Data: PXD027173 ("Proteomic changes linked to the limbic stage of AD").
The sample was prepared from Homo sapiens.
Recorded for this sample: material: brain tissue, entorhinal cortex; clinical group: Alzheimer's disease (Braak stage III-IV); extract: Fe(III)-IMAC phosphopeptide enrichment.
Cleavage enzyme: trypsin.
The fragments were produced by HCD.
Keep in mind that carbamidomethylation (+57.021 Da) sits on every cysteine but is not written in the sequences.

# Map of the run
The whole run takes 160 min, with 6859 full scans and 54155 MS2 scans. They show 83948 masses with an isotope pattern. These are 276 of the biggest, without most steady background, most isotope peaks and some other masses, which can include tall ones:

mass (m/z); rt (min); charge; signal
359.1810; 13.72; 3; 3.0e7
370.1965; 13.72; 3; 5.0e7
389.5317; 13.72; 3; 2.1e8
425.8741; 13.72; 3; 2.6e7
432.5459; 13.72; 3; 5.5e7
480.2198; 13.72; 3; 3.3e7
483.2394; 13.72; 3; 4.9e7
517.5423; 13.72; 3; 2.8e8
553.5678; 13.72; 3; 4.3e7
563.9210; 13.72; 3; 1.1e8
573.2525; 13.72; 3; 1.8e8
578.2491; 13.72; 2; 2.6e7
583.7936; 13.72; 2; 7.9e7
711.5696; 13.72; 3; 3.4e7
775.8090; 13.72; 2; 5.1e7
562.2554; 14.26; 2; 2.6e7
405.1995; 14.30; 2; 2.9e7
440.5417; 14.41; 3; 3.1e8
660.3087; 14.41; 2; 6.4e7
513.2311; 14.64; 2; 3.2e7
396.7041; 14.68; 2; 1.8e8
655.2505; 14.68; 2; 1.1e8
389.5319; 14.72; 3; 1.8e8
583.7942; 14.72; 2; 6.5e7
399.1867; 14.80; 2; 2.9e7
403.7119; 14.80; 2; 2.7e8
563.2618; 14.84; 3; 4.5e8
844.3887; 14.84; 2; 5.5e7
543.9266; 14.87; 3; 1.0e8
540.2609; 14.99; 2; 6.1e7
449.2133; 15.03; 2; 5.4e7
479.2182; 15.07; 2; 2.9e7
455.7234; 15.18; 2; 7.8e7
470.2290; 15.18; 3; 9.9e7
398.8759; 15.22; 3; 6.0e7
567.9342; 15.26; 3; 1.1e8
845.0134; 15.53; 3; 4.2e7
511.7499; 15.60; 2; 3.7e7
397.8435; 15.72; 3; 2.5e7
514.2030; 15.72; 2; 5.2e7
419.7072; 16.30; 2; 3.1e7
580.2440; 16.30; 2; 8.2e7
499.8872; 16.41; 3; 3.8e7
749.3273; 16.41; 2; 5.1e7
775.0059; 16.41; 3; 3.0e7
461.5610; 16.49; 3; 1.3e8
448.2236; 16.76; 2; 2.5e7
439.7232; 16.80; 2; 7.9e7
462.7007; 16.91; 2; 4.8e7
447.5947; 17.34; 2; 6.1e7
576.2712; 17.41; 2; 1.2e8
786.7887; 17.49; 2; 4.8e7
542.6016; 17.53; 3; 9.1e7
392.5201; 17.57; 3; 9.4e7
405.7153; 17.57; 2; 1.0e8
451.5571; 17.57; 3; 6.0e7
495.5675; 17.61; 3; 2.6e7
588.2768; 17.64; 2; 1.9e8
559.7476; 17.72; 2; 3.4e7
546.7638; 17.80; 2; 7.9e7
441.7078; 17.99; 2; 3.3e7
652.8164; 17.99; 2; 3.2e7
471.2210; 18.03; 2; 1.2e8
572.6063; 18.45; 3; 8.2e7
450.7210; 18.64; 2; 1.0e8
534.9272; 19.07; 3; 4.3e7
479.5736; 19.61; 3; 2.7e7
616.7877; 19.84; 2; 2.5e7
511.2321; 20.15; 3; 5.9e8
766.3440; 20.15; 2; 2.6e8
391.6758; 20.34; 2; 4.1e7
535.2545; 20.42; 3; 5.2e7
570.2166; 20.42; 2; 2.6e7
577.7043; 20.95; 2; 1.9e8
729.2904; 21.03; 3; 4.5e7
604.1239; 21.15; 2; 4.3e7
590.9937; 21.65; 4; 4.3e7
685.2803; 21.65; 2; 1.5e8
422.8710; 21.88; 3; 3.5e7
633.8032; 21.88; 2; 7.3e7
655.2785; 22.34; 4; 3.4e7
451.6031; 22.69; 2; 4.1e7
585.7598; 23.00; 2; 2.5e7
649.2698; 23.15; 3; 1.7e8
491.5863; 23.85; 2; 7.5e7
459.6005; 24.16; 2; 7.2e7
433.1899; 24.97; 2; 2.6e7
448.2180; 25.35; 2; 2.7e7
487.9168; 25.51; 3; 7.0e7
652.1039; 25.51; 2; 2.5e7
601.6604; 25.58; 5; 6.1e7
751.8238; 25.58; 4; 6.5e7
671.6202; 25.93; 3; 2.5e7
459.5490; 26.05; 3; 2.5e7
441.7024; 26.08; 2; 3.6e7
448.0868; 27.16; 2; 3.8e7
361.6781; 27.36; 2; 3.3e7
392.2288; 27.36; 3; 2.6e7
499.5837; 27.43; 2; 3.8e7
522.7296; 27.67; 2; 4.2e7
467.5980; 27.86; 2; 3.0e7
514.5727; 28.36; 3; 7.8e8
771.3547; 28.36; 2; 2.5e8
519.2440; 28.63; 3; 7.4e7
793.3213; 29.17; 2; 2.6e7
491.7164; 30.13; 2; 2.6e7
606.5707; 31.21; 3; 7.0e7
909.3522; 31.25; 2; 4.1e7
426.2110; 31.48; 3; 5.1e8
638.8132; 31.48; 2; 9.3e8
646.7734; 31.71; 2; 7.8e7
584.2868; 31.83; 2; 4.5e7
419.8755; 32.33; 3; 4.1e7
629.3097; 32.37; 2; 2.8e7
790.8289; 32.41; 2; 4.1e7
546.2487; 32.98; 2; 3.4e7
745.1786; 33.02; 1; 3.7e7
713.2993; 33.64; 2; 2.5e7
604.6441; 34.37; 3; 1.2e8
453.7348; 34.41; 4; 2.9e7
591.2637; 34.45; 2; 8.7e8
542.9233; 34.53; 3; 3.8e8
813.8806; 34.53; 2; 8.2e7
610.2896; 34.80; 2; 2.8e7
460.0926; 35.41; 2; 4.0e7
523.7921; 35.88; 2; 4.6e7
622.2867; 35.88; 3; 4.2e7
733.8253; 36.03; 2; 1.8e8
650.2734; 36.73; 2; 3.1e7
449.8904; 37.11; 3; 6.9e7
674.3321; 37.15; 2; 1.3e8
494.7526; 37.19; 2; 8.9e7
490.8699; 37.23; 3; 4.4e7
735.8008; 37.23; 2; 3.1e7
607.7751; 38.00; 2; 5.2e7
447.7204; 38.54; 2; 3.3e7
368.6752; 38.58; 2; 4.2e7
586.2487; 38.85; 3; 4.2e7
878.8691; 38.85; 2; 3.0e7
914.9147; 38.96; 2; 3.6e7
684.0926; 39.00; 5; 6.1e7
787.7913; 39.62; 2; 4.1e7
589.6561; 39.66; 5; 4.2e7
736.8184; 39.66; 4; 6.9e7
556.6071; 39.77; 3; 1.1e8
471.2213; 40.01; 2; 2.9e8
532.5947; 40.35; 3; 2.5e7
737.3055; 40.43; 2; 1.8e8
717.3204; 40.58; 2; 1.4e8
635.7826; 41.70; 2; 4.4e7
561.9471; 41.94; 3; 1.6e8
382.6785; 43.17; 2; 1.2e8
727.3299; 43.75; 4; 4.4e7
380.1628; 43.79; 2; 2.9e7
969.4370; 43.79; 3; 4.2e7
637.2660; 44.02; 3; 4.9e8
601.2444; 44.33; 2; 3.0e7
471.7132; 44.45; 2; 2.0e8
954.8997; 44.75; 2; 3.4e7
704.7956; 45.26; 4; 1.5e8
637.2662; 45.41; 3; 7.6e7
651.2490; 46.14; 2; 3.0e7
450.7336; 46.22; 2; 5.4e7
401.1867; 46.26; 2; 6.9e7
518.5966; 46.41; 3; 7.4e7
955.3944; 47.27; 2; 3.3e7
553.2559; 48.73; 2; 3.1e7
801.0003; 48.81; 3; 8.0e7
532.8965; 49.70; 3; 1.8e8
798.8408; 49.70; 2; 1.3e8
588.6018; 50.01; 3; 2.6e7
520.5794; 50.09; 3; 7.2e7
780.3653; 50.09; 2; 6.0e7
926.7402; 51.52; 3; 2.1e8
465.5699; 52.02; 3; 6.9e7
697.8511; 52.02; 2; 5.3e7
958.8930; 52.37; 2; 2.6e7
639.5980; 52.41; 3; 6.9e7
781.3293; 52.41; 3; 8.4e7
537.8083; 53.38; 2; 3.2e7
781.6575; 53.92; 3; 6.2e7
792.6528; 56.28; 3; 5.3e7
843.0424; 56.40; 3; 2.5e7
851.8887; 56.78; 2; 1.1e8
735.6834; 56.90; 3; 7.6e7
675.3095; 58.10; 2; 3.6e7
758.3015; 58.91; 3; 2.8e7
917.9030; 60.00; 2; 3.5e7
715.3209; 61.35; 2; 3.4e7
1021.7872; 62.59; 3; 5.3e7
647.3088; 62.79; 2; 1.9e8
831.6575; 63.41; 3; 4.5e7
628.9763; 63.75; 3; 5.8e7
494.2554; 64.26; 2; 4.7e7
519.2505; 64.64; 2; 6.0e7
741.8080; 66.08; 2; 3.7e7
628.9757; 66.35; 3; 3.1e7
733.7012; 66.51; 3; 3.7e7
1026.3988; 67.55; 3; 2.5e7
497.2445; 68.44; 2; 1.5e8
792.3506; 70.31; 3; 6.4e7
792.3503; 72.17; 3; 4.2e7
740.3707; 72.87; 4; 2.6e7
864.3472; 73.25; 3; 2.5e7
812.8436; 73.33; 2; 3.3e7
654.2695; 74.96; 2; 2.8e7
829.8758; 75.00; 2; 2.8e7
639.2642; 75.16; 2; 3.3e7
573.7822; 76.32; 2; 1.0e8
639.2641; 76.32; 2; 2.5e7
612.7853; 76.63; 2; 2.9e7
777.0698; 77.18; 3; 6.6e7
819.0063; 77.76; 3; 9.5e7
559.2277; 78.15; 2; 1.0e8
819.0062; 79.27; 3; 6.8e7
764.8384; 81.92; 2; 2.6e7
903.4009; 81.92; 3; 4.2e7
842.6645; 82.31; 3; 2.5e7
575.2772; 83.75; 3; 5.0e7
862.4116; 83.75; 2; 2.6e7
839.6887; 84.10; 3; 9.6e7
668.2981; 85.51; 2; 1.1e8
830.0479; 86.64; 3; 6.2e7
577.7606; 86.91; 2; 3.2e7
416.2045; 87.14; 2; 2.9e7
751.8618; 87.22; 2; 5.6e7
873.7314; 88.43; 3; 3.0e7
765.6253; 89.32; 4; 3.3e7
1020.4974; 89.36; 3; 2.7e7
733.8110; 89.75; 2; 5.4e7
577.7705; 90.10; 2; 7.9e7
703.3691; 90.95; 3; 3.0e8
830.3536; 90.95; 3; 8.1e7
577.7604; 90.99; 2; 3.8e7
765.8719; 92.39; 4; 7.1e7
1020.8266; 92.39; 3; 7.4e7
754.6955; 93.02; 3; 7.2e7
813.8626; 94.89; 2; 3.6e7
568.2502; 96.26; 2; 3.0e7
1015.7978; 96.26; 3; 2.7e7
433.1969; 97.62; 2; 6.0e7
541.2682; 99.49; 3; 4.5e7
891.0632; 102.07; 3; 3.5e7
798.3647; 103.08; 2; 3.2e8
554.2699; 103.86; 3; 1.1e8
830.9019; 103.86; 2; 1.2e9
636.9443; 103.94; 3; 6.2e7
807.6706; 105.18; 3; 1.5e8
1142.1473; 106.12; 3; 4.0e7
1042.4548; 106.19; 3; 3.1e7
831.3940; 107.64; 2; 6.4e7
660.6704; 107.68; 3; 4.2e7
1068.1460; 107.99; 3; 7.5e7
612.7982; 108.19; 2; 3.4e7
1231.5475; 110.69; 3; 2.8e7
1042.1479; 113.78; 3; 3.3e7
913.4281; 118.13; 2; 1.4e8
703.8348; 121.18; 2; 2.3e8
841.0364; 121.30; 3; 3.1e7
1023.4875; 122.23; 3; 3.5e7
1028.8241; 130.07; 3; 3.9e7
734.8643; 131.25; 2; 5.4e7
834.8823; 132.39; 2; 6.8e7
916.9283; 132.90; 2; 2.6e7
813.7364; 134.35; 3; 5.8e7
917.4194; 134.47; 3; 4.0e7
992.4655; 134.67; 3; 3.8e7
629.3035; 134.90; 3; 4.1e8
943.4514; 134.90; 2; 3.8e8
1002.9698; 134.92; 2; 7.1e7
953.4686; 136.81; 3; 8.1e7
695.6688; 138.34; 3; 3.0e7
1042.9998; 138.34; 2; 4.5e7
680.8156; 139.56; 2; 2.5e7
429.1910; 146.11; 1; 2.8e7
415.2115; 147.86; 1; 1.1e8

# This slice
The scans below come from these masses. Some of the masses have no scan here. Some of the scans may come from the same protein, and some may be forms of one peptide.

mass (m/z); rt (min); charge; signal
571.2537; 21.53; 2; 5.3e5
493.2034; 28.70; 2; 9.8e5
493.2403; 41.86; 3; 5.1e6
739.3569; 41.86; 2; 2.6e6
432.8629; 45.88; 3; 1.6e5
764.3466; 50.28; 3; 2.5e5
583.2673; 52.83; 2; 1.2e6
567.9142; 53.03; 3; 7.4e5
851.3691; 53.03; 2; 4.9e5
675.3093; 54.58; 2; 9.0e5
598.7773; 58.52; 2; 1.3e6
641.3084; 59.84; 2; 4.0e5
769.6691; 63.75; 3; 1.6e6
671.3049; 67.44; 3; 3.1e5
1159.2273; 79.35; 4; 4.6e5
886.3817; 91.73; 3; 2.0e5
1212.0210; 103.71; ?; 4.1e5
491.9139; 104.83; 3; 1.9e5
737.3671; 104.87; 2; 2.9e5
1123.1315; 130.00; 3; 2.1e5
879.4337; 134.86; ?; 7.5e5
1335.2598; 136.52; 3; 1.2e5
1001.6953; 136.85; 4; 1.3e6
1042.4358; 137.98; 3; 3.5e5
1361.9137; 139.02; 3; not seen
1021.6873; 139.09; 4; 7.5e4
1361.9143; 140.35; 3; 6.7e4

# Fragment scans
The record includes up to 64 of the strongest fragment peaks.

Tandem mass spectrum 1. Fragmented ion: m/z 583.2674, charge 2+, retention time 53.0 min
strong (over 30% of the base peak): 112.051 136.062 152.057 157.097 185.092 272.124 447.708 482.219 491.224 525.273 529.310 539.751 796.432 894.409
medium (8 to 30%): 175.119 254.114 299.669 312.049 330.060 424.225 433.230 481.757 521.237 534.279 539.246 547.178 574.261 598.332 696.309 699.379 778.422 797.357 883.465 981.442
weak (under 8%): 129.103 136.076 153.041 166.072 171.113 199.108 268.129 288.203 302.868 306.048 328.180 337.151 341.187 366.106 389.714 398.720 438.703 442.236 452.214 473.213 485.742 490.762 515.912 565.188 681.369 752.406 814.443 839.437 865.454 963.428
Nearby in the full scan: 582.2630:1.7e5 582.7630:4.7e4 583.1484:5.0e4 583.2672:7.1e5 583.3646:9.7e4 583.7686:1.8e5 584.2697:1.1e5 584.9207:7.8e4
Peptide: SPSPTS[Phospho]PGSLR, firm
Labelled peaks: 157.10 [a2], 171.11 [internal-PT-CO], 175.12 [y1], 185.09 [b2], 199.11 [internal-PT], 254.11 [b3-H2O], 272.12 [b3], 288.20 [y2], 299.67 [y6-H3PO4 2+], 366.11 [internal-PTS[Phospho]], 398.72 [y8-H3PO4 2+], 438.70 [y8-H2O 2+], 442.24 [y9-H3PO4 2+], 447.71 [y8 2+], 452.21 [b5-H2O], 482.22 [y9-H2O 2+], 490.76 [y10-H3PO4 2+], 491.22 [y9 2+], 529.31 [y5], 534.28 [p-H3PO4 2+], 539.25 [b6-H3PO4], 539.75 [y10 2+], 574.26 [p-H2O 2+], 598.33 [y6-H3PO4], 696.31 [y6], 699.38 [y7-H3PO4], 796.43 [y8-H3PO4], 797.36 [y7], 883.47 [y9-H3PO4], 894.41 [y8], 963.43 [y9-H2O], 981.44 [y9]

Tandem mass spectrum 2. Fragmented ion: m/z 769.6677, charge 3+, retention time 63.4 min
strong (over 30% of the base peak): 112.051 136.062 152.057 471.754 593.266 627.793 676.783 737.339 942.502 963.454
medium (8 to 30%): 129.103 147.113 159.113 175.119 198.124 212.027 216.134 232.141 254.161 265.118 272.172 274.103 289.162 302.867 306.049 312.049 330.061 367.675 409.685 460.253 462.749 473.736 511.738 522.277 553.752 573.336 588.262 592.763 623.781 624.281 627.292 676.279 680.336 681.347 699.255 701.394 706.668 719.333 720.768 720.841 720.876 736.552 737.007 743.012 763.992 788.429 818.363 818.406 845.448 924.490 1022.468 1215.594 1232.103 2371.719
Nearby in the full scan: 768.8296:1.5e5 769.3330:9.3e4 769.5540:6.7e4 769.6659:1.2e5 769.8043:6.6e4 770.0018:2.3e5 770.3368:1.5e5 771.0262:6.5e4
Peptide: SKS[Phospho]PAST[Phospho]SSVN[Deamidated]GTPGSQLSTPR, good
Labelled peaks: 175.12 [y1], 198.12 [b2-H2O], 216.13 [b2], 254.16 [y2-H2O], 272.17 [y2], 274.10 [internal-N[Deamidated]GT], 460.25 [y4], 462.75 [y9-H2O 2+], 471.75 [y9 2+], 522.28 [y10 2+], 573.34 [y5], 701.39 [y6], 737.01 [p-H3PO4 3+], 763.99 [p-NH3 3+], 788.43 [y7], 845.45 [y8], 924.49 [y9-H2O], 942.50 [y9], 1215.59 [y12]

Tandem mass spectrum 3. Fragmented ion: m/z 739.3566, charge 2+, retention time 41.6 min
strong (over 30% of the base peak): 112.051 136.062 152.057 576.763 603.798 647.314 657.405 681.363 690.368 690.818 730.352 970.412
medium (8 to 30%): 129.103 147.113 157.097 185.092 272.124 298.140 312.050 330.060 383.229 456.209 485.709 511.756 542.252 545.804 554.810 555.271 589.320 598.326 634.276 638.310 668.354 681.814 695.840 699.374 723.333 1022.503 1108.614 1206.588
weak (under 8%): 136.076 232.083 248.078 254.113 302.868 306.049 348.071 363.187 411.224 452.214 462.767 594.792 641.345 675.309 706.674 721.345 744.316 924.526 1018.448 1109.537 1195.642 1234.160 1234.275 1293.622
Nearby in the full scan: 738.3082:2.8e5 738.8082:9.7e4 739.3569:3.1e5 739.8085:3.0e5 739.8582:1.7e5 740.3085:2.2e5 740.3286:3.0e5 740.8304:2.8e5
Against scan 1, the neutral mass is about 312.18 Da heavier. The peaks in common include scan 1's b2 and b3. Shifted by that mass, divided by the ion's charge: scan 1's y7 to 1109.54 (y10 here), y8 to 1206.59 (y11 here), y8 2+ to 603.80 (y11 2+ here), y9 to 1293.62 (y12 here), y9 2+ to 647.31 (y12 2+ here).
Peptide: SPSPSPTS[Phospho]PGSLRK, good or SPSPSPT[Phospho]SPGSLRK, speculative
Too few site-determining ions to place the modification firmly.
Labelled peaks for the first candidate: 129.10 [y1-H2O], 147.11 [y1], 157.10 [a2], 185.09 [b2], 254.11 [b3-H2O], 272.12 [b3], 456.21 [b5], 462.77 [y9-H3PO4 2+], 511.76 [y9 2+], 554.81 [y11-H3PO4 2+], 555.27 [y10 2+], 594.79 [y11-H2O 2+], 598.33 [y12-H3PO4 2+], 603.80 [y11 2+], 638.31 [y12-H2O 2+], 647.31 [y12 2+], 657.41 [y6], 690.37 [p-H3PO4 2+], 695.84 [y13 2+], 723.33 [b8-H3PO4], 730.35 [p-H2O 2+], 924.53 [y9-H3PO4], 1022.50 [y9], 1108.61 [y11-H3PO4], 1109.54 [y10], 1195.64 [y12-H3PO4], 1206.59 [y11], 1293.62 [y12]

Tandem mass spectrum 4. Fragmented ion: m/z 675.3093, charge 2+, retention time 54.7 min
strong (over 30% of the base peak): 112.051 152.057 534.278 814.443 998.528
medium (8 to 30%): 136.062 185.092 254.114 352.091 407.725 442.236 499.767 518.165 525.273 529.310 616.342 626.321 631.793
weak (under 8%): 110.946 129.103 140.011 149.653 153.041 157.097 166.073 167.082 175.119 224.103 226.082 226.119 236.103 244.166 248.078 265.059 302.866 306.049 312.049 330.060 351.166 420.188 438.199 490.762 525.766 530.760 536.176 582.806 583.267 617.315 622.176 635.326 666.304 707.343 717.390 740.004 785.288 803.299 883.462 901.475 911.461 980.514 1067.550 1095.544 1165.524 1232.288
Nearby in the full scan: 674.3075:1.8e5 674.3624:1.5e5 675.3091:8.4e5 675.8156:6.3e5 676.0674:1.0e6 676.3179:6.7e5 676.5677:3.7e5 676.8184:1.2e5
Against scan 3, this peptide measures about 128.09 Da lighter. Recurring here: scan 3's b2. Moved by the same mass, divided by the ion's charge: that scan's y6 to 529.31 (y5 here), y12 to 1165.52 (y11 here), y12 2+ to 583.27 (y11 2+ here), y13 2+ to 631.79 (y12 2+ here).
Peptide: SPS[Phospho]PSPTSPGSLR, firm
Labelled peaks: 157.10 [a2], 167.08 [b2-H2O], 175.12 [y1], 185.09 [b2], 254.11 [b3-H3PO4], 265.06 [internal-PS[Phospho]], 351.17 [b4-H3PO4], 352.09 [b3], 407.73 [y8 2+], 438.20 [b5-H3PO4], 442.24 [y9-H2O 2+], 490.76 [y10-H2O 2+], 499.77 [y10 2+], 518.17 [b5-H2O], 529.31 [y5], 534.28 [y11-H3PO4 2+], 536.18 [b5], 582.81 [y12-H3PO4 2+], 583.27 [y11 2+], 616.34 [y6], 626.32 [p-H3PO4 2+], 631.79 [y12 2+], 666.30 [p-H2O 2+], 717.39 [y7], 803.30 [b8-H2O], 814.44 [y8], 883.46 [y9-H2O], 901.48 [y9], 980.51 [y10-H2O], 998.53 [y10], 1067.55 [y11-H3PO4], 1165.52 [y11]

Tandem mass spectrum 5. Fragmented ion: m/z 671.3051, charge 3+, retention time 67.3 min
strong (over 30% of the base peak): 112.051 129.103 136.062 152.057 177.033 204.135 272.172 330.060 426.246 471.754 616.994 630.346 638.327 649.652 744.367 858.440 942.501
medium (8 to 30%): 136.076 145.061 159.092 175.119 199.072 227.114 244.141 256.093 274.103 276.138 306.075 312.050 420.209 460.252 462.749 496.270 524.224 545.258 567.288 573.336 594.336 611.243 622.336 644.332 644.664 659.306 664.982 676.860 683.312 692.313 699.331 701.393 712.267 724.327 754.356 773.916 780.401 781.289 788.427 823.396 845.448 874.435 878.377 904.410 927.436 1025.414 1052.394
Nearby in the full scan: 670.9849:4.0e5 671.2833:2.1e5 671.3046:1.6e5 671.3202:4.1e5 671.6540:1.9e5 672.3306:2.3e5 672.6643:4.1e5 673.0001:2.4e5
Relative to scan 2, this peptide measures about 295.09 Da lighter. The peaks in common include scan 2's y2, y4, y5, y6, y7, y8, y9 and y9 2+.
Peptide: SPAS[Phospho]TSSVN[Deamidated]GTPGSQLSTPR, fair or S[Phospho]PASTSSVNGTPGSQLSTPR as its M+1 isotope, speculative
Labelled peaks for the first candidate: 175.12 [y1], 272.17 [y2], 460.25 [y4], 462.75 [y9-H2O 2+], 471.75 [y9 2+], 573.34 [y5], 699.33 [b8-H3PO4], 701.39 [y6], 788.43 [y7], 845.45 [y8], 942.50 [y9], 1052.39 [b11-H2O]

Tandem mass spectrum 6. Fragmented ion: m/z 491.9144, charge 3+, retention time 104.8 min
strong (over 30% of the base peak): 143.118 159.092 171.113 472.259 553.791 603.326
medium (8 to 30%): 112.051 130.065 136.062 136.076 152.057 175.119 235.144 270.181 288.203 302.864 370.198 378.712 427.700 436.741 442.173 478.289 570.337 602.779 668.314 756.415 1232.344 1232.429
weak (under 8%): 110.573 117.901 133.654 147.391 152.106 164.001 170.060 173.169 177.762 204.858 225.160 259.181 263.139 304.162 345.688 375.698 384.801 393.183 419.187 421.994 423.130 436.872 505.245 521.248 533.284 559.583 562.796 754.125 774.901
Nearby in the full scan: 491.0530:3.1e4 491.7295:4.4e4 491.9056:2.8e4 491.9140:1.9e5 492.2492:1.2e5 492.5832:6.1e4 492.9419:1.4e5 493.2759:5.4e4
Peptide: GIVYAIS[Phospho]PDRFR, firm
Labelled peaks: 136.08 [immonium Y], 143.12 [a2], 171.11 [b2], 175.12 [y1], 235.14 [internal-VY-CO], 263.14 [internal-VY], 270.18 [b3], 345.69 [y5 2+], 436.74 [y7-H3PO4 2+], 472.26 [y8-H3PO4 2+], 478.29 [y3], 521.25 [y8 2+], 553.79 [y9-H3PO4 2+], 602.78 [y9 2+], 603.33 [y10-H3PO4 2+]

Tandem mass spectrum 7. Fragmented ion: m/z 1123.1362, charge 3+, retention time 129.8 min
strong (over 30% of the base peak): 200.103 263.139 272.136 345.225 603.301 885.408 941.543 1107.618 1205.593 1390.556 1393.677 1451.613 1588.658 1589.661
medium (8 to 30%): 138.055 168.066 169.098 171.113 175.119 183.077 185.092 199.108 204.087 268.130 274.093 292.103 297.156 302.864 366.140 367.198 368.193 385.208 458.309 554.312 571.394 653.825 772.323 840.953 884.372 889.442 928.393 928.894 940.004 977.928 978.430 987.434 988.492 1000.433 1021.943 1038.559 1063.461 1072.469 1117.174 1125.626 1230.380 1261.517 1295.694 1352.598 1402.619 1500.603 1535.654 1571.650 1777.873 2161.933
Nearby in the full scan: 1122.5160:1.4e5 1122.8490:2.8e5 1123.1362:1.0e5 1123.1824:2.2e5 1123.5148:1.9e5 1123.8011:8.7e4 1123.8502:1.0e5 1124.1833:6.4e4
Peptide: AQPAPPELNSESEDYS[Phospho]PSSSETVRS[Phospho]PNSPF as its M+1 isotope, speculative or AQPAPPELNSESEDYSPSSS[Phospho]ETVRS[Phospho]PNSPF as its M+1 isotope, speculative or AQPAPPELNSESEDYS[Phospho]PSSSETVRSPNS[Phospho]PF as its M+1 isotope, speculative or AQPAPPELNSESEDYSPSSS[Phospho]ETVRSPNS[Phospho]PF as its M+1 isotope, speculative
Too few site-determining ions to place the modification firmly.
Labelled peaks for the first candidate: 183.08 [b2-NH3], 200.10 [b2], 263.14 [y2], 297.16 [b3], 368.19 [b4], 884.37 [y7], 1500.60 [b27-NH3 2+]

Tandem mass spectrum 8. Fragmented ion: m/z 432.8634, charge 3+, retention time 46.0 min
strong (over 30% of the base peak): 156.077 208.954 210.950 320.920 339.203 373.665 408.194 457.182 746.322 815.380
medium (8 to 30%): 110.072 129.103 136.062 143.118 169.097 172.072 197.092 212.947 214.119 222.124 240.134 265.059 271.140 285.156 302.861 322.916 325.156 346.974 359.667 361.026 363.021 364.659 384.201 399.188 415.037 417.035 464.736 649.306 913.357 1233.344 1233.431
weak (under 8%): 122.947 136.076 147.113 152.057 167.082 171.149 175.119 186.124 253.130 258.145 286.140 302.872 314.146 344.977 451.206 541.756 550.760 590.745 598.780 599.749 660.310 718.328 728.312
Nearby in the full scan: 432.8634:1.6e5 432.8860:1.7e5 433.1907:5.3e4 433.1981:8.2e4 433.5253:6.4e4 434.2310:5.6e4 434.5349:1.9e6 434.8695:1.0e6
Peptide: VNGLPS[Phospho]PTHSAH, firm
Labelled peaks: 110.07 [immonium H], 156.08 [y1], 186.12 [a2], 197.09 [b2-NH3], 214.12 [b2], 253.13 [b3-H2O], 271.14 [b3], 285.16 [internal-NGL], 314.15 [y3], 325.16 [y6 2+], 359.67 [y7-H3PO4 2+], 408.19 [y8-H3PO4 2+], 451.21 [y4], 457.18 [y8 2+], 464.74 [y9-H3PO4 2+], 590.75 [y11-NH3 2+], 649.31 [y6], 718.33 [y7-H3PO4], 815.38 [y8-H3PO4], 913.36 [y8]

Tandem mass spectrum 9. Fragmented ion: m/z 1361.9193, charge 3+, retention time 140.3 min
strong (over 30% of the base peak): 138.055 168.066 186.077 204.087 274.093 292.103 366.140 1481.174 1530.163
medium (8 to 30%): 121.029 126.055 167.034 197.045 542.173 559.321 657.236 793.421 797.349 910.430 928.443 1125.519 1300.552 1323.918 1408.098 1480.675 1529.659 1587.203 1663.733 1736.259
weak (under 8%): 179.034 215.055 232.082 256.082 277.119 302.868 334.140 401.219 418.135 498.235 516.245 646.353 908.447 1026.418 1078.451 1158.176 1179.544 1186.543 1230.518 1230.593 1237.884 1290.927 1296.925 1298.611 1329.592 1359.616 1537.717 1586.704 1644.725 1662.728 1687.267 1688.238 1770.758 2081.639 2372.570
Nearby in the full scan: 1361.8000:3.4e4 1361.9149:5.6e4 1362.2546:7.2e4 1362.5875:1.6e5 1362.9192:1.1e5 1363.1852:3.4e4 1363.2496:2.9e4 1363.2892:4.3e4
Peptide: EFGIS[Phospho]PSDIPFSQGSGSRPDLS[Phospho]PSYEYDDFSPSVTR, tentative or EFGIS[Phospho]PSDIPFS[Phospho]QGSGSRPDLSPSYEYDDFSPSVTR, speculative or EFGIS[Phospho]PSDIPFSQGS[Phospho]GSRPDLSPSYEYDDFSPSVTR, speculative or EFGIS[Phospho]PSDIPFSQGSGS[Phospho]RPDLSPSYEYDDFSPSVTR, speculative
Too few site-determining ions to place the modification firmly.
Labelled peaks for the first candidate: 277.12 [b2], 334.14 [b3], 516.25 [b5-H3PO4], 559.32 [y5], 646.35 [y6], 793.42 [y7], 908.45 [y8], 928.44 [b9-H3PO4], 1026.42 [b9], 1186.54 [y10], 1480.68 [y27-H3PO4 2+], 1481.17 [y27-H3PO4 2+ isotope], 1529.66 [y27 2+], 1530.16 [y27 2+ isotope], 1644.73 [y14-H2O], 1662.73 [y14], 1663.73 [y14 isotope]

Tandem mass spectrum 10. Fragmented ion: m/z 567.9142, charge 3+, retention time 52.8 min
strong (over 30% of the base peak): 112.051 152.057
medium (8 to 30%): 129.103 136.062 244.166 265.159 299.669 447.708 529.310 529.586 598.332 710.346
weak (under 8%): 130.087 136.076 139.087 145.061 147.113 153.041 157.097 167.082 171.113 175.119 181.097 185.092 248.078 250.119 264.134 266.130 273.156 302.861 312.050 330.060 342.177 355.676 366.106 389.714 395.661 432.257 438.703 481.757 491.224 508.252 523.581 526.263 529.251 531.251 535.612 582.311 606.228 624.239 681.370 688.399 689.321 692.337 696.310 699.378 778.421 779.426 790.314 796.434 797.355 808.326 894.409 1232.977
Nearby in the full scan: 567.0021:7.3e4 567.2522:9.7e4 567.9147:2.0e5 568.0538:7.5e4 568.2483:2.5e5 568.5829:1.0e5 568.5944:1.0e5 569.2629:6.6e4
Relative to scan 1, the neutral mass is about 536.20 Da heavier. Shared peaks include that scan's y1, y5, y6, y7, y8, y8 2+ and y9 2+. Shifted by that mass: scan 1's b3 to 808.33 (b8 here).
Peptide: SGKS[Phospho]PSPSPTS[Phospho]PGSLR, good or SGKSPS[Phospho]PSPTS[Phospho]PGSLR, speculative
Too few site-determining ions to place the modification firmly.
Labelled peaks for the first candidate: 145.06 [b2], 175.12 [y1], 265.16 [y5 2+], 273.16 [b3], 299.67 [y6-H3PO4 2+], 342.18 [b4-H3PO4], 355.68 [b8-H3PO4 2+], 366.11 [internal-PTS[Phospho]], 395.66 [b8-H2O 2+], 432.26 [y4], 438.70 [y8-H2O 2+], 447.71 [y8 2+], 491.22 [y9 2+], 526.26 [b6-H3PO4], 529.31 [y5], 598.33 [y6-H3PO4], 606.23 [b6-H2O], 624.24 [b6], 696.31 [y6], 699.38 [y7-H3PO4], 710.35 [b8-H3PO4], 790.31 [b8-H2O], 796.43 [y8-H3PO4], 797.36 [y7], 808.33 [b8], 894.41 [y8]

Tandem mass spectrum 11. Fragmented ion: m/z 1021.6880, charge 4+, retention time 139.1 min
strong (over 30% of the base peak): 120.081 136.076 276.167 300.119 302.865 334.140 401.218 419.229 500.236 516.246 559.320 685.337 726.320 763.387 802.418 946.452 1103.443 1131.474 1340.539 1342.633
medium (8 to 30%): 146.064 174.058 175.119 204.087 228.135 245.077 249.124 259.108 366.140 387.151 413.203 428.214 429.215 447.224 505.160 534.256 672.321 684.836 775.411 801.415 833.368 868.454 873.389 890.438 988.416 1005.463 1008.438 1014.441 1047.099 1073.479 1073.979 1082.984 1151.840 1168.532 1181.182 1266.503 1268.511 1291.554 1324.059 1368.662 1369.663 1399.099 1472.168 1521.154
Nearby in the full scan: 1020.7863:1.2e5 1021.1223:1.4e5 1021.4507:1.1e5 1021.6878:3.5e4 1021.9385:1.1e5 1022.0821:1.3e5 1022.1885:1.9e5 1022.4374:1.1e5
Peptide: EFGISPSDIPFSQGSGSRPDLS[Phospho]PSYEYDDFS[Phospho]PSVTR, speculative or EFGISPSDIPFS[Phospho]QGSGSRPDLSPSYEYDDFS[Phospho]PSVTR, speculative or EFGISPSDIPFSQGS[Phospho]GSRPDLSPSYEYDDFS[Phospho]PSVTR, speculative or EFGISPSDIPFSQGSGSRPDLSPS[Phospho]YEYDDFS[Phospho]PSVTR, speculative
Too few site-determining ions to place the modification firmly.
Labelled peaks for the first candidate: 120.08 [immonium F], 136.08 [immonium Y], 175.12 [y1], 249.12 [a2], 259.11 [b2-H2O], 276.17 [y2], 300.12 [internal-PSD], 334.14 [b3], 387.15 [internal-SPSD], 413.20 [internal-PSDI], 419.23 [a4], 429.22 [b4-H2O], 447.22 [b4], 516.25 [b5-H2O], 534.26 [b5], 559.32 [y5], 726.32 [y6], 775.41 [y7-H3PO4], 833.37 [b8], 873.39 [y7], 890.44 [y8-H3PO4], 946.45 [b9], 988.42 [y8], 1005.46 [y9-H3PO4], 1103.44 [y9], 1168.53 [y10-H3PO4], 1266.50 [y10]

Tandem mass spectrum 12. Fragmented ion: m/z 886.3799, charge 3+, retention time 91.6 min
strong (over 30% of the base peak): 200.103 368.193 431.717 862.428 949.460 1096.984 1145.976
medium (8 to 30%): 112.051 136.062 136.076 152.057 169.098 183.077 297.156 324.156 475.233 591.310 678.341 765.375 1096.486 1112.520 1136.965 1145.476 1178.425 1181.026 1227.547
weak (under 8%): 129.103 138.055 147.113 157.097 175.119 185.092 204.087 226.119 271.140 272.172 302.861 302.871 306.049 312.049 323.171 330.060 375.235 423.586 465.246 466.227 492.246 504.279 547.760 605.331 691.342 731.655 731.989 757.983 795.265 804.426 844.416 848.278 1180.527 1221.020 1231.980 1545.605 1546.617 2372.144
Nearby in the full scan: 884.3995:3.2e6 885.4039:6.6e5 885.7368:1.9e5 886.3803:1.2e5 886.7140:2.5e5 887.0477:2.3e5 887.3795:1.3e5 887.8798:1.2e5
Peptide: AQPAPPELNSES[Phospho]EDYSPSSSETVR, tentative or AQPAPPELNS[Phospho]ESEDYSPSSSETVR, tentative
Too few site-determining ions to place the modification firmly.
Labelled peaks for the first candidate: 136.08 [immonium Y], 157.10 [internal-SP-CO], 169.10 [internal-PA], 175.12 [y1], 183.08 [b2-NH3], 185.09 [internal-SP], 200.10 [b2], 226.12 [internal-QP], 297.16 [b3], 324.16 [internal-PPE], 368.19 [b4], 375.24 [y3], 431.72 [y8 2+], 465.25 [b5], 466.23 [y9-H2O 2+], 475.23 [y9 2+], 492.25 [internal-PAPPE], 504.28 [y4], 547.76 [y10-H2O 2+], 591.31 [y5], 605.33 [internal-PAPPEL], 678.34 [y6], 691.34 [b7], 765.38 [y7], 804.43 [b8], 844.42 [y8-H2O], 862.43 [y8], 949.46 [y9], 1096.49 [y20-H3PO4 2+], 1096.98 [y20-H3PO4 2+ isotope], 1112.52 [y10], 1136.97 [y20-NH3 2+], 1145.48 [y20 2+], 1145.98 [y20 2+ isotope], 1180.53 [y22-H3PO4 2+], 1181.03 [y22-H3PO4 2+ isotope], 1227.55 [y11], 1545.61 [b14], 1546.62 [b14 isotope]

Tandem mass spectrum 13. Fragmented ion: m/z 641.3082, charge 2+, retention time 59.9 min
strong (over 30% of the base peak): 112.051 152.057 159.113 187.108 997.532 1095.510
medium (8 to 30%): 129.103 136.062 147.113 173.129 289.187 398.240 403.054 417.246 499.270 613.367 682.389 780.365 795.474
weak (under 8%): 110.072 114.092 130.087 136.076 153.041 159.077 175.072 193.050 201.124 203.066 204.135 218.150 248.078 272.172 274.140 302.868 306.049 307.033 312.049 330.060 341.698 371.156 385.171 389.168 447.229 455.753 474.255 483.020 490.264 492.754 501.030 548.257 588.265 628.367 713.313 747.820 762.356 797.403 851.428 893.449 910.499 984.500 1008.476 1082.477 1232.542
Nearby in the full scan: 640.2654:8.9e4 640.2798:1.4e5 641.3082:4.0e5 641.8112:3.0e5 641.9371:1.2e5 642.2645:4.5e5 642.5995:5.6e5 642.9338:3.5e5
Peptide: SVSDIS[Phospho]PVQAAK, firm
Labelled peaks: 129.10 [y1-H2O], 130.09 [y1-NH3], 147.11 [y1], 159.11 [a2], 175.07 [internal-SD-CO], 187.11 [b2], 201.12 [y2-NH3], 203.07 [internal-SD], 218.15 [y2], 274.14 [b3], 289.19 [y3], 341.70 [y7-H3PO4 2+], 371.16 [b4-H2O], 389.17 [b4], 398.24 [y8-H3PO4 2+], 417.25 [y4], 447.23 [y8 2+], 455.75 [y9-H3PO4 2+], 499.27 [y10-H3PO4 2+], 548.26 [y10 2+], 613.37 [y6], 682.39 [y7-H3PO4], 762.36 [y7-H2O], 780.37 [y7], 795.47 [y8-H3PO4], 893.45 [y8], 910.50 [y9-H3PO4], 997.53 [y10-H3PO4], 1008.48 [y9], 1095.51 [y10]

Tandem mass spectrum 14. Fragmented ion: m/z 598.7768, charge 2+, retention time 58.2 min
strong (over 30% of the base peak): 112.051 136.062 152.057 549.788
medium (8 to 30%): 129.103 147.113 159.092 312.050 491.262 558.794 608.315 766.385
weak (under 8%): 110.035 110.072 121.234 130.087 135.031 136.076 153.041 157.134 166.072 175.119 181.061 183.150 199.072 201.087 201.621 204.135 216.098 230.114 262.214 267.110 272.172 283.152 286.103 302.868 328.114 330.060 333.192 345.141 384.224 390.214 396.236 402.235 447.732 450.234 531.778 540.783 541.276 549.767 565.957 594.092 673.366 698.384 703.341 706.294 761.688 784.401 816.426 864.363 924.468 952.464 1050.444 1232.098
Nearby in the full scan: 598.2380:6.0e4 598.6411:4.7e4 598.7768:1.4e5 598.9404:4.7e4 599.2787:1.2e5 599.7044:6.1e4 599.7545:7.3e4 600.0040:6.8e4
Peptide: RGS[Phospho]LPDTGWK, firm
Labelled peaks: 129.10 [y1-H2O], 130.09 [y1-NH3], 147.11 [y1], 159.09 [immonium W], 283.15 [b3-H3PO4], 333.19 [y2], 390.21 [y3], 396.24 [b4-H3PO4], 491.26 [y4], 549.79 [p-H3PO4 2+], 608.32 [b6-H3PO4], 703.34 [y6], 706.29 [b6], 766.39 [b8-H3PO4], 816.43 [y7], 864.36 [b8], 952.46 [b9-H3PO4], 1050.44 [b9]

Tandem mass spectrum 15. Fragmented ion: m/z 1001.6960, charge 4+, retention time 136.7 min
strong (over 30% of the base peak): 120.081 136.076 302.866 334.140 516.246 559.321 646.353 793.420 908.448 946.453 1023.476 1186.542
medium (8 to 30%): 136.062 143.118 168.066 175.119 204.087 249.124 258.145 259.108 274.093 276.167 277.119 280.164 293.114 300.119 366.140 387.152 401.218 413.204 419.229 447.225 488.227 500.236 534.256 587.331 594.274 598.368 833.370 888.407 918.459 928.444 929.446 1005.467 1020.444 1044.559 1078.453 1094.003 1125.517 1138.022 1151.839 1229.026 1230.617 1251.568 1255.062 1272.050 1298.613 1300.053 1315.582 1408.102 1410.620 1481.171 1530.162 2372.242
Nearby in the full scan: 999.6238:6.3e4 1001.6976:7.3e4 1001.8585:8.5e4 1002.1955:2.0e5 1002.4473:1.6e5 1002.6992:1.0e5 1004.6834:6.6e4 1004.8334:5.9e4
Peptide: EFGISPSDIPFSQGSGSRPDLS[Phospho]PSYEYDDFSPSVTR, tentative or EFGISPSDIPFSQGS[Phospho]GSRPDLSPSYEYDDFSPSVTR, speculative or EFGISPSDIPFSQGSGS[Phospho]RPDLSPSYEYDDFSPSVTR, speculative or EFGISPSDIPFSQGSGSRPDLSPS[Phospho]YEYDDFSPSVTR, speculative
Too few site-determining ions to place the modification firmly.
Labelled peaks for the first candidate: 120.08 [immonium F], 136.08 [immonium Y], 175.12 [y1], 249.12 [a2], 258.15 [internal-GIS], 259.11 [b2-H2O], 276.17 [y2], 277.12 [b2], 280.16 [y5 2+], 293.11 [internal-YE], 300.12 [internal-PSD], 334.14 [b3], 387.15 [internal-SPSD], 413.20 [internal-PSDI], 419.23 [a4], 447.23 [b4], 516.25 [b5-H2O], 534.26 [b5], 559.32 [y5], 646.35 [y6], 793.42 [y7], 833.37 [b8], 908.45 [y8], 918.46 [a9], 928.44 [b9-H2O], 929.45 [b9-H2O isotope], 946.45 [b9], 1005.47 [y9-H2O], 1023.48 [y9], 1186.54 [y10], 1255.06 [b24-NH3 2+], 1300.05 [y23 2+], 1315.58 [y11]

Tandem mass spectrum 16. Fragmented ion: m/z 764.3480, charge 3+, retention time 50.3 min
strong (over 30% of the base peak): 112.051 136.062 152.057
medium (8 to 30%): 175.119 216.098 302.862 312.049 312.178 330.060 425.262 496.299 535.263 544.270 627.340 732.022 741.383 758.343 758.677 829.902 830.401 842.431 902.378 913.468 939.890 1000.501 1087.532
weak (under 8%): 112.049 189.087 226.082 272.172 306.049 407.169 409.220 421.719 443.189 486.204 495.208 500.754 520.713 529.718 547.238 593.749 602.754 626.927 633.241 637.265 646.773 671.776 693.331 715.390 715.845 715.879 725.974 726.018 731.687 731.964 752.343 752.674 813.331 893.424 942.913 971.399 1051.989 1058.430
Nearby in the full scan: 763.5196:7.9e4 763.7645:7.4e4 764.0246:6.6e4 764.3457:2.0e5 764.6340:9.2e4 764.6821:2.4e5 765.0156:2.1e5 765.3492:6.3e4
Peptide: LGTHGS[Phospho]PTASSQSSATNMAIHR, good
Labelled peaks: 175.12 [y1], 312.18 [y2], 407.17 [b8-H2O 2+], 409.22 [b4], 421.72 [y7 2+], 425.26 [y3], 486.20 [b10-H2O 2+], 495.21 [b10 2+], 496.30 [y4], 500.75 [y9 2+], 529.72 [b11-H2O 2+], 535.26 [b6-H3PO4], 544.27 [y10 2+], 593.75 [b12-H2O 2+], 602.75 [b12 2+], 627.34 [y5], 633.24 [b6], 637.27 [b13-H2O 2+], 731.69 [p-H3PO4 3+], 732.02 [p-H3PO4 3+ isotope], 741.38 [y6], 758.34 [p-H2O 3+], 758.68 [p-NH3 3+], 813.33 [b8-H2O], 829.90 [y16 2+], 830.40 [y16 2+ isotope], 842.43 [y7], 902.38 [b9], 913.47 [y8], 971.40 [b10-H2O], 1000.50 [y9], 1058.43 [b11-H2O], 1087.53 [y10]

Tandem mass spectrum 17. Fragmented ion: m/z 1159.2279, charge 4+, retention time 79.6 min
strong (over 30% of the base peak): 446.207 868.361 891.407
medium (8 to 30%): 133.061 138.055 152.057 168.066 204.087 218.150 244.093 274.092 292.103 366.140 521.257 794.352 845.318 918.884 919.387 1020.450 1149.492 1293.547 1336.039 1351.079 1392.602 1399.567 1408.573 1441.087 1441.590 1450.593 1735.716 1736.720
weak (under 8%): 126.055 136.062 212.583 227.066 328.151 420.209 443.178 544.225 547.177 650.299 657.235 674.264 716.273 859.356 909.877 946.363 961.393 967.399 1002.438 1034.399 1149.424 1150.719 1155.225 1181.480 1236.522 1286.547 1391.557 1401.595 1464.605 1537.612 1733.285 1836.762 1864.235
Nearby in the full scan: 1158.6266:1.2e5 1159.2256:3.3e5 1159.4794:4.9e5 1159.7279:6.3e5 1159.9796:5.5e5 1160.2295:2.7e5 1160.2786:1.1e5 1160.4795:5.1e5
Peptide: no peptide assigned

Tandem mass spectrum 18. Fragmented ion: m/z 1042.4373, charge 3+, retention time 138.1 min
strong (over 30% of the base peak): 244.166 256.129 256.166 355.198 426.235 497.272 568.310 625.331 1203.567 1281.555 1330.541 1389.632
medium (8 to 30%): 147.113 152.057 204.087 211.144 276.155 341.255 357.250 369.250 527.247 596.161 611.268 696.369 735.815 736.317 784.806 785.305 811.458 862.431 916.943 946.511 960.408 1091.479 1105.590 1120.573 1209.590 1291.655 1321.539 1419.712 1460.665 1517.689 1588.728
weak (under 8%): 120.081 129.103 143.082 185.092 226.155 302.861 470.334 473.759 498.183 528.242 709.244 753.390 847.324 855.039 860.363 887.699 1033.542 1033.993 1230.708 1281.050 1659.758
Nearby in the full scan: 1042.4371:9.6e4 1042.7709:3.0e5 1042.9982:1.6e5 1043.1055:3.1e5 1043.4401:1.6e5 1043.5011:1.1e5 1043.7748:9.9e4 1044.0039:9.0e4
Peptide: AALIPGGLSDGQFYS[Phospho]PPESEAGS[Phospho]EEAEEK, tentative or AALIPGGLS[Phospho]DGQFYSPPESEAGS[Phospho]EEAEEK, speculative or AALIPGGLSDGQFYS[Phospho]PPES[Phospho]EAGSEEAEEK, speculative
Too few site-determining ions to place the modification firmly.
Labelled peaks for the first candidate: 120.08 [immonium F], 129.10 [y1-H2O], 143.08 [b2], 147.11 [y1], 256.17 [b3], 276.16 [y2], 341.26 [a4], 369.25 [b4], 735.82 [y14-H3PO4 2+], 736.32 [y14-H3PO4 2+ isotope], 784.81 [y14 2+], 785.31 [y14 2+ isotope], 860.36 [y8-H3PO4]

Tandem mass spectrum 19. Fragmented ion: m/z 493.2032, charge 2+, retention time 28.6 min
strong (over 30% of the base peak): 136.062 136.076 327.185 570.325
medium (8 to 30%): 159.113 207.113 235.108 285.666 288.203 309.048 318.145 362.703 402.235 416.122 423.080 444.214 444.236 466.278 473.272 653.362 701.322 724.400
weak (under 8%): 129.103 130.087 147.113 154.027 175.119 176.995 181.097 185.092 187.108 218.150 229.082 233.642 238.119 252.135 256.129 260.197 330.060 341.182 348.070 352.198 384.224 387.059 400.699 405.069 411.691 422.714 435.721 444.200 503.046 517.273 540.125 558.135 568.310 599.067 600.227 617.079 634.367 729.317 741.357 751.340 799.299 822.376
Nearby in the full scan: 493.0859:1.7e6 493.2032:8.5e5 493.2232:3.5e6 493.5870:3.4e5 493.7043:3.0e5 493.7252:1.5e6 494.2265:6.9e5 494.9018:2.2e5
Peptide: SVS[Phospho]DNDIR, good
Labelled peaks: 159.11 [a2], 175.12 [y1], 187.11 [b2], 256.13 [b3-H3PO4], 288.20 [y2], 400.70 [y7-H3PO4 2+], 444.21 [p-H3PO4 2+], 517.27 [y4], 600.23 [b6-H3PO4], 701.32 [y6-H3PO4], 799.30 [y6]

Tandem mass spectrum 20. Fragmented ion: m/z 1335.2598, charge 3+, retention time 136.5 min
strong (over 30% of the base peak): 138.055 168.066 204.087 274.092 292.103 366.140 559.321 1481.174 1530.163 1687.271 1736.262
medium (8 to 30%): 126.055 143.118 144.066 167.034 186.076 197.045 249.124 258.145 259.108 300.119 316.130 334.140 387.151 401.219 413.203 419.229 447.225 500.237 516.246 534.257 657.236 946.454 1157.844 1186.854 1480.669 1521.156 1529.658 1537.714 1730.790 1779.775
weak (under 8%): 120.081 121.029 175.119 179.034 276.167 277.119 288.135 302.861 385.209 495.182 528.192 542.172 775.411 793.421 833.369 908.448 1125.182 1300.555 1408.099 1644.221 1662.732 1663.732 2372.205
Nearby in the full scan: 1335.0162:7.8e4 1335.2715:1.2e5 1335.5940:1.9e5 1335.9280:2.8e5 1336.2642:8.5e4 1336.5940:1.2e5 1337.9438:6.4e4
Peptide: EFGISPSDIPFSQGSGSRPDLS[Phospho]PSYEYDDFSPSVTR, tentative or EFGISPSDIPFS[Phospho]QGSGSRPDLSPSYEYDDFSPSVTR, speculative or EFGISPSDIPFSQGS[Phospho]GSRPDLSPSYEYDDFSPSVTR, speculative or EFGISPSDIPFSQGSGS[Phospho]RPDLSPSYEYDDFSPSVTR, speculative
Too few site-determining ions to place the modification firmly.
Labelled peaks for the first candidate: 120.08 [immonium F], 175.12 [y1], 249.12 [a2], 258.15 [internal-GIS], 259.11 [b2-H2O], 276.17 [y2], 277.12 [b2], 300.12 [internal-PSD], 316.13 [b3-H2O], 334.14 [b3], 385.21 [internal-ISPS], 387.15 [internal-SPSD], 413.20 [internal-PSDI], 419.23 [a4], 447.23 [b4], 516.25 [b5-H2O], 534.26 [b5], 559.32 [y5], 775.41 [y7-H2O], 793.42 [y7], 833.37 [b8], 908.45 [y8], 946.45 [b9], 1480.67 [y27-H3PO4 2+], 1521.16 [y27-NH3 2+], 1529.66 [y27 2+], 1662.73 [y14], 1663.73 [y14 isotope]

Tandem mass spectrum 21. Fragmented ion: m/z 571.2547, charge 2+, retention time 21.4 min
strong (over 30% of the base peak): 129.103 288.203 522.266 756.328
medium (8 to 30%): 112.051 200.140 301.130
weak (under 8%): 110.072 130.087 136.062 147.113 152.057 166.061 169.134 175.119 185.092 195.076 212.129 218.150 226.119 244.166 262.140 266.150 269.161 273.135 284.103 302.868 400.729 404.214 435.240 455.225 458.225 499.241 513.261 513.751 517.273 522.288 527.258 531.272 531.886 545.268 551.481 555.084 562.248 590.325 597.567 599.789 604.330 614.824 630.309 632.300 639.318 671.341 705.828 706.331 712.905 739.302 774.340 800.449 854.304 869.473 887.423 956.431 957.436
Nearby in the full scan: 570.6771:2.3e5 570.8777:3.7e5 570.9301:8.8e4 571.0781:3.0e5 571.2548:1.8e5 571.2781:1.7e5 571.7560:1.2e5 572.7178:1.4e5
Against scan 19, this peptide measures about 156.10 Da heavier. Recurring here: that scan's y1, y2 and y4.
Peptide: RSVS[Phospho]DNDIR, fair or RS[Phospho]VSDNDIR, speculative
Too few site-determining ions to place the modification firmly.
Labelled peaks for the first candidate: 175.12 [y1], 288.20 [y2], 517.27 [y4], 522.27 [p-H3PO4 2+], 527.26 [b5-H3PO4], 562.25 [p-H2O 2+], 632.30 [y5], 756.33 [b7-H3PO4], 854.30 [b7], 887.42 [y8-H3PO4]

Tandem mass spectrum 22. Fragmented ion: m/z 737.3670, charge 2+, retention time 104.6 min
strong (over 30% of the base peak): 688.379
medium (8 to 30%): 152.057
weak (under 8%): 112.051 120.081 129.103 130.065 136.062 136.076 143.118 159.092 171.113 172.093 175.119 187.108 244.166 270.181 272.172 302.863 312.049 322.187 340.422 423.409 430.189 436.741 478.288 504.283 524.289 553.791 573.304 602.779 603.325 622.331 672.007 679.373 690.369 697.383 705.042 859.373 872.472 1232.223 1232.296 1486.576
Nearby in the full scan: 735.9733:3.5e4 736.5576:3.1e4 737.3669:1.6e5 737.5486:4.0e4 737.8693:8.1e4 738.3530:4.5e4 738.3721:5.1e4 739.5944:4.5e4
The same neutral mass as scan 6, in a different charge state and at about the same time. Shared peaks include that scan's b2, b3, y1, y3 and y9 2+.
Peptide: GIVYAIS[Phospho]PDRFR, firm
Labelled peaks: 120.08 [immonium F], 136.08 [immonium Y], 143.12 [a2], 171.11 [b2], 175.12 [y1], 270.18 [b3], 322.19 [y2], 436.74 [y7-H3PO4 2+], 478.29 [y3], 504.28 [b5], 553.79 [y9-H3PO4 2+], 602.78 [y9 2+], 603.33 [y10-H3PO4 2+], 688.38 [p-H3PO4 2+], 690.37 [y5], 872.47 [y7-H3PO4]

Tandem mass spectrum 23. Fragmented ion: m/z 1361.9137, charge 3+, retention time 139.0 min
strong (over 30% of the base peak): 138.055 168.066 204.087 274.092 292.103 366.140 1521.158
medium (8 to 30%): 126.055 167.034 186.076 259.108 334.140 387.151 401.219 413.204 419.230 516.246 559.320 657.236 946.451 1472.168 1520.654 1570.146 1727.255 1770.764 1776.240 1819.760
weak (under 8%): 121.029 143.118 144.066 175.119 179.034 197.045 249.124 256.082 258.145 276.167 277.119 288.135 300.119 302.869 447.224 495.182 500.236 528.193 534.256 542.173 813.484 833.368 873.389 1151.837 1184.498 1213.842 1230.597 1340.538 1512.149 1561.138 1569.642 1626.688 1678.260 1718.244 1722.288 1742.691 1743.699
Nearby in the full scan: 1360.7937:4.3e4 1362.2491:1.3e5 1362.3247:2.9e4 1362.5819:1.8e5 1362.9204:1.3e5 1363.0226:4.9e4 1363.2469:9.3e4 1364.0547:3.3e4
Peptide: EFGISPSDIPFSQGSGSRPDLS[Phospho]PSYEYDDFS[Phospho]PSVTR, tentative or EFGISPSDIPFS[Phospho]QGSGSRPDLSPSYEYDDFS[Phospho]PSVTR, speculative or EFGISPSDIPFSQGS[Phospho]GSRPDLSPSYEYDDFS[Phospho]PSVTR, speculative or EFGISPSDIPFSQGSGS[Phospho]RPDLSPSYEYDDFS[Phospho]PSVTR, speculative
Too few site-determining ions to place the modification firmly.
Labelled peaks for the first candidate: 175.12 [y1], 249.12 [a2], 259.11 [b2-H2O], 276.17 [y2], 277.12 [b2], 334.14 [b3], 419.23 [a4], 447.22 [b4], 516.25 [b5-H2O], 534.26 [b5], 559.32 [y5], 833.37 [b8], 873.39 [y7], 946.45 [b9], 1520.65 [y27-H3PO4 2+], 1521.16 [y27-H3PO4 2+ isotope], 1561.14 [y27-NH3 2+], 1569.64 [y27 2+], 1742.69 [y14], 1743.70 [y14 isotope]

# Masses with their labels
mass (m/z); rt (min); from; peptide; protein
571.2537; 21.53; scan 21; RSVS[Phospho]DNDIR (site uncertain); VCP
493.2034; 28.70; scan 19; SVS[Phospho]DNDIR; VCP
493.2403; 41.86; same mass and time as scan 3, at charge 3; SPSPSPTS[Phospho]PGSLRK (site uncertain); DCLK1
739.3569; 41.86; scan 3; SPSPSPTS[Phospho]PGSLRK (site uncertain); DCLK1
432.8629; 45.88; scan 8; VNGLPS[Phospho]PTHSAH; DCLK1
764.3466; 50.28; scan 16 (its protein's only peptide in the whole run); LGTHGS[Phospho]PTASSQSSATNMAIHR; GRB14 (rests on one peptide)
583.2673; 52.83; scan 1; SPSPTS[Phospho]PGSLR; DCLK1
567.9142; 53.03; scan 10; SGKS[Phospho]PSPSPTS[Phospho]PGSLR (site uncertain); DCLK1
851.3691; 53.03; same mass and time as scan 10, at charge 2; SGKS[Phospho]PSPSPTS[Phospho]PGSLR (site uncertain); DCLK1
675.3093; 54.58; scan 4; SPS[Phospho]PSPTSPGSLR; DCLK1
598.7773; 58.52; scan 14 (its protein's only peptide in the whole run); RGS[Phospho]LPDTGWK; LRP4 (rests on one peptide)
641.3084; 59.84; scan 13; SVSDIS[Phospho]PVQAAK; KIF2A (or a close relative)
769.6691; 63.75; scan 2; SKS[Phospho]PAST[Phospho]SSVN[Deamidated]GTPGSQLSTPR; DCLK1
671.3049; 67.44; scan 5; SPAS[Phospho]TSSVN[Deamidated]GTPGSQLSTPR (modification uncertain); DCLK1
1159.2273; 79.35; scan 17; unassigned; -
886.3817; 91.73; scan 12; AQPAPPELNSES[Phospho]EDYSPSSSETVR (site uncertain); DCLK1
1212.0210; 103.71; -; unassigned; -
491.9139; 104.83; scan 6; GIVYAIS[Phospho]PDRFR; DCLK1
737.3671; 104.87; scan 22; GIVYAIS[Phospho]PDRFR; DCLK1
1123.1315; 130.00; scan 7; AQPAPPELNSESEDYS[Phospho]PSSSETVRS[Phospho]PNSPF as its M+1 isotope (only a guess); DCLK1, if the peptide is right
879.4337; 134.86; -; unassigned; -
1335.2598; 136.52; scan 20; EFGISPSDIPFSQGSGSRPDLS[Phospho]PSYEYDDFSPSVTR (site uncertain); KIF2A
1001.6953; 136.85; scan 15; EFGISPSDIPFSQGSGSRPDLS[Phospho]PSYEYDDFSPSVTR (site uncertain); KIF2A
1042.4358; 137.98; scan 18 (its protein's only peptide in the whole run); AALIPGGLSDGQFYS[Phospho]PPESEAGS[Phospho]EEAEEK (only a guess); STARD3NL, if the peptide is right (rests on one peptide)
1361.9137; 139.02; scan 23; EFGISPSDIPFSQGSGSRPDLS[Phospho]PSYEYDDFS[Phospho]PSVTR (only a guess); KIF2A, if the peptide is right
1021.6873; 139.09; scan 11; EFGISPSDIPFSQGSGSRPDLS[Phospho]PSYEYDDFS[Phospho]PSVTR (only a guess); KIF2A, if the peptide is right
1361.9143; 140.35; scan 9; EFGIS[Phospho]PSDIPFSQGSGSRPDLS[Phospho]PSYEYDDFSPSVTR (only a guess); KIF2A, if the peptide is right

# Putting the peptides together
- Scans 1, 2, 3, 4, 5, 6, 8, 10, 12 and 22: 9 peptides of Serine/threonine-protein kinase DCLK1 (DCLK1, O15075). These scans cover residues 27-38, 71-82, 305-343 and 711-734 of its 740 residues. Scan 7 may belong here too.
- Scans 13, 15 and 20: 2 peptides of Isoform 4 of Kinesin-like protein KIF2A (KIF2A, O00139-4). These scans cover residues 135-146 and 552-587 of its 744 residues. 1 of the peptides could also come from a close relative. Scans 9, 11 and 23 may belong here too.
- Scans 19 and 21: 2 peptides of Transitional endoplasmic reticulum ATPase (VCP, P55072). These scans cover residues 745-753 of its 806 residues.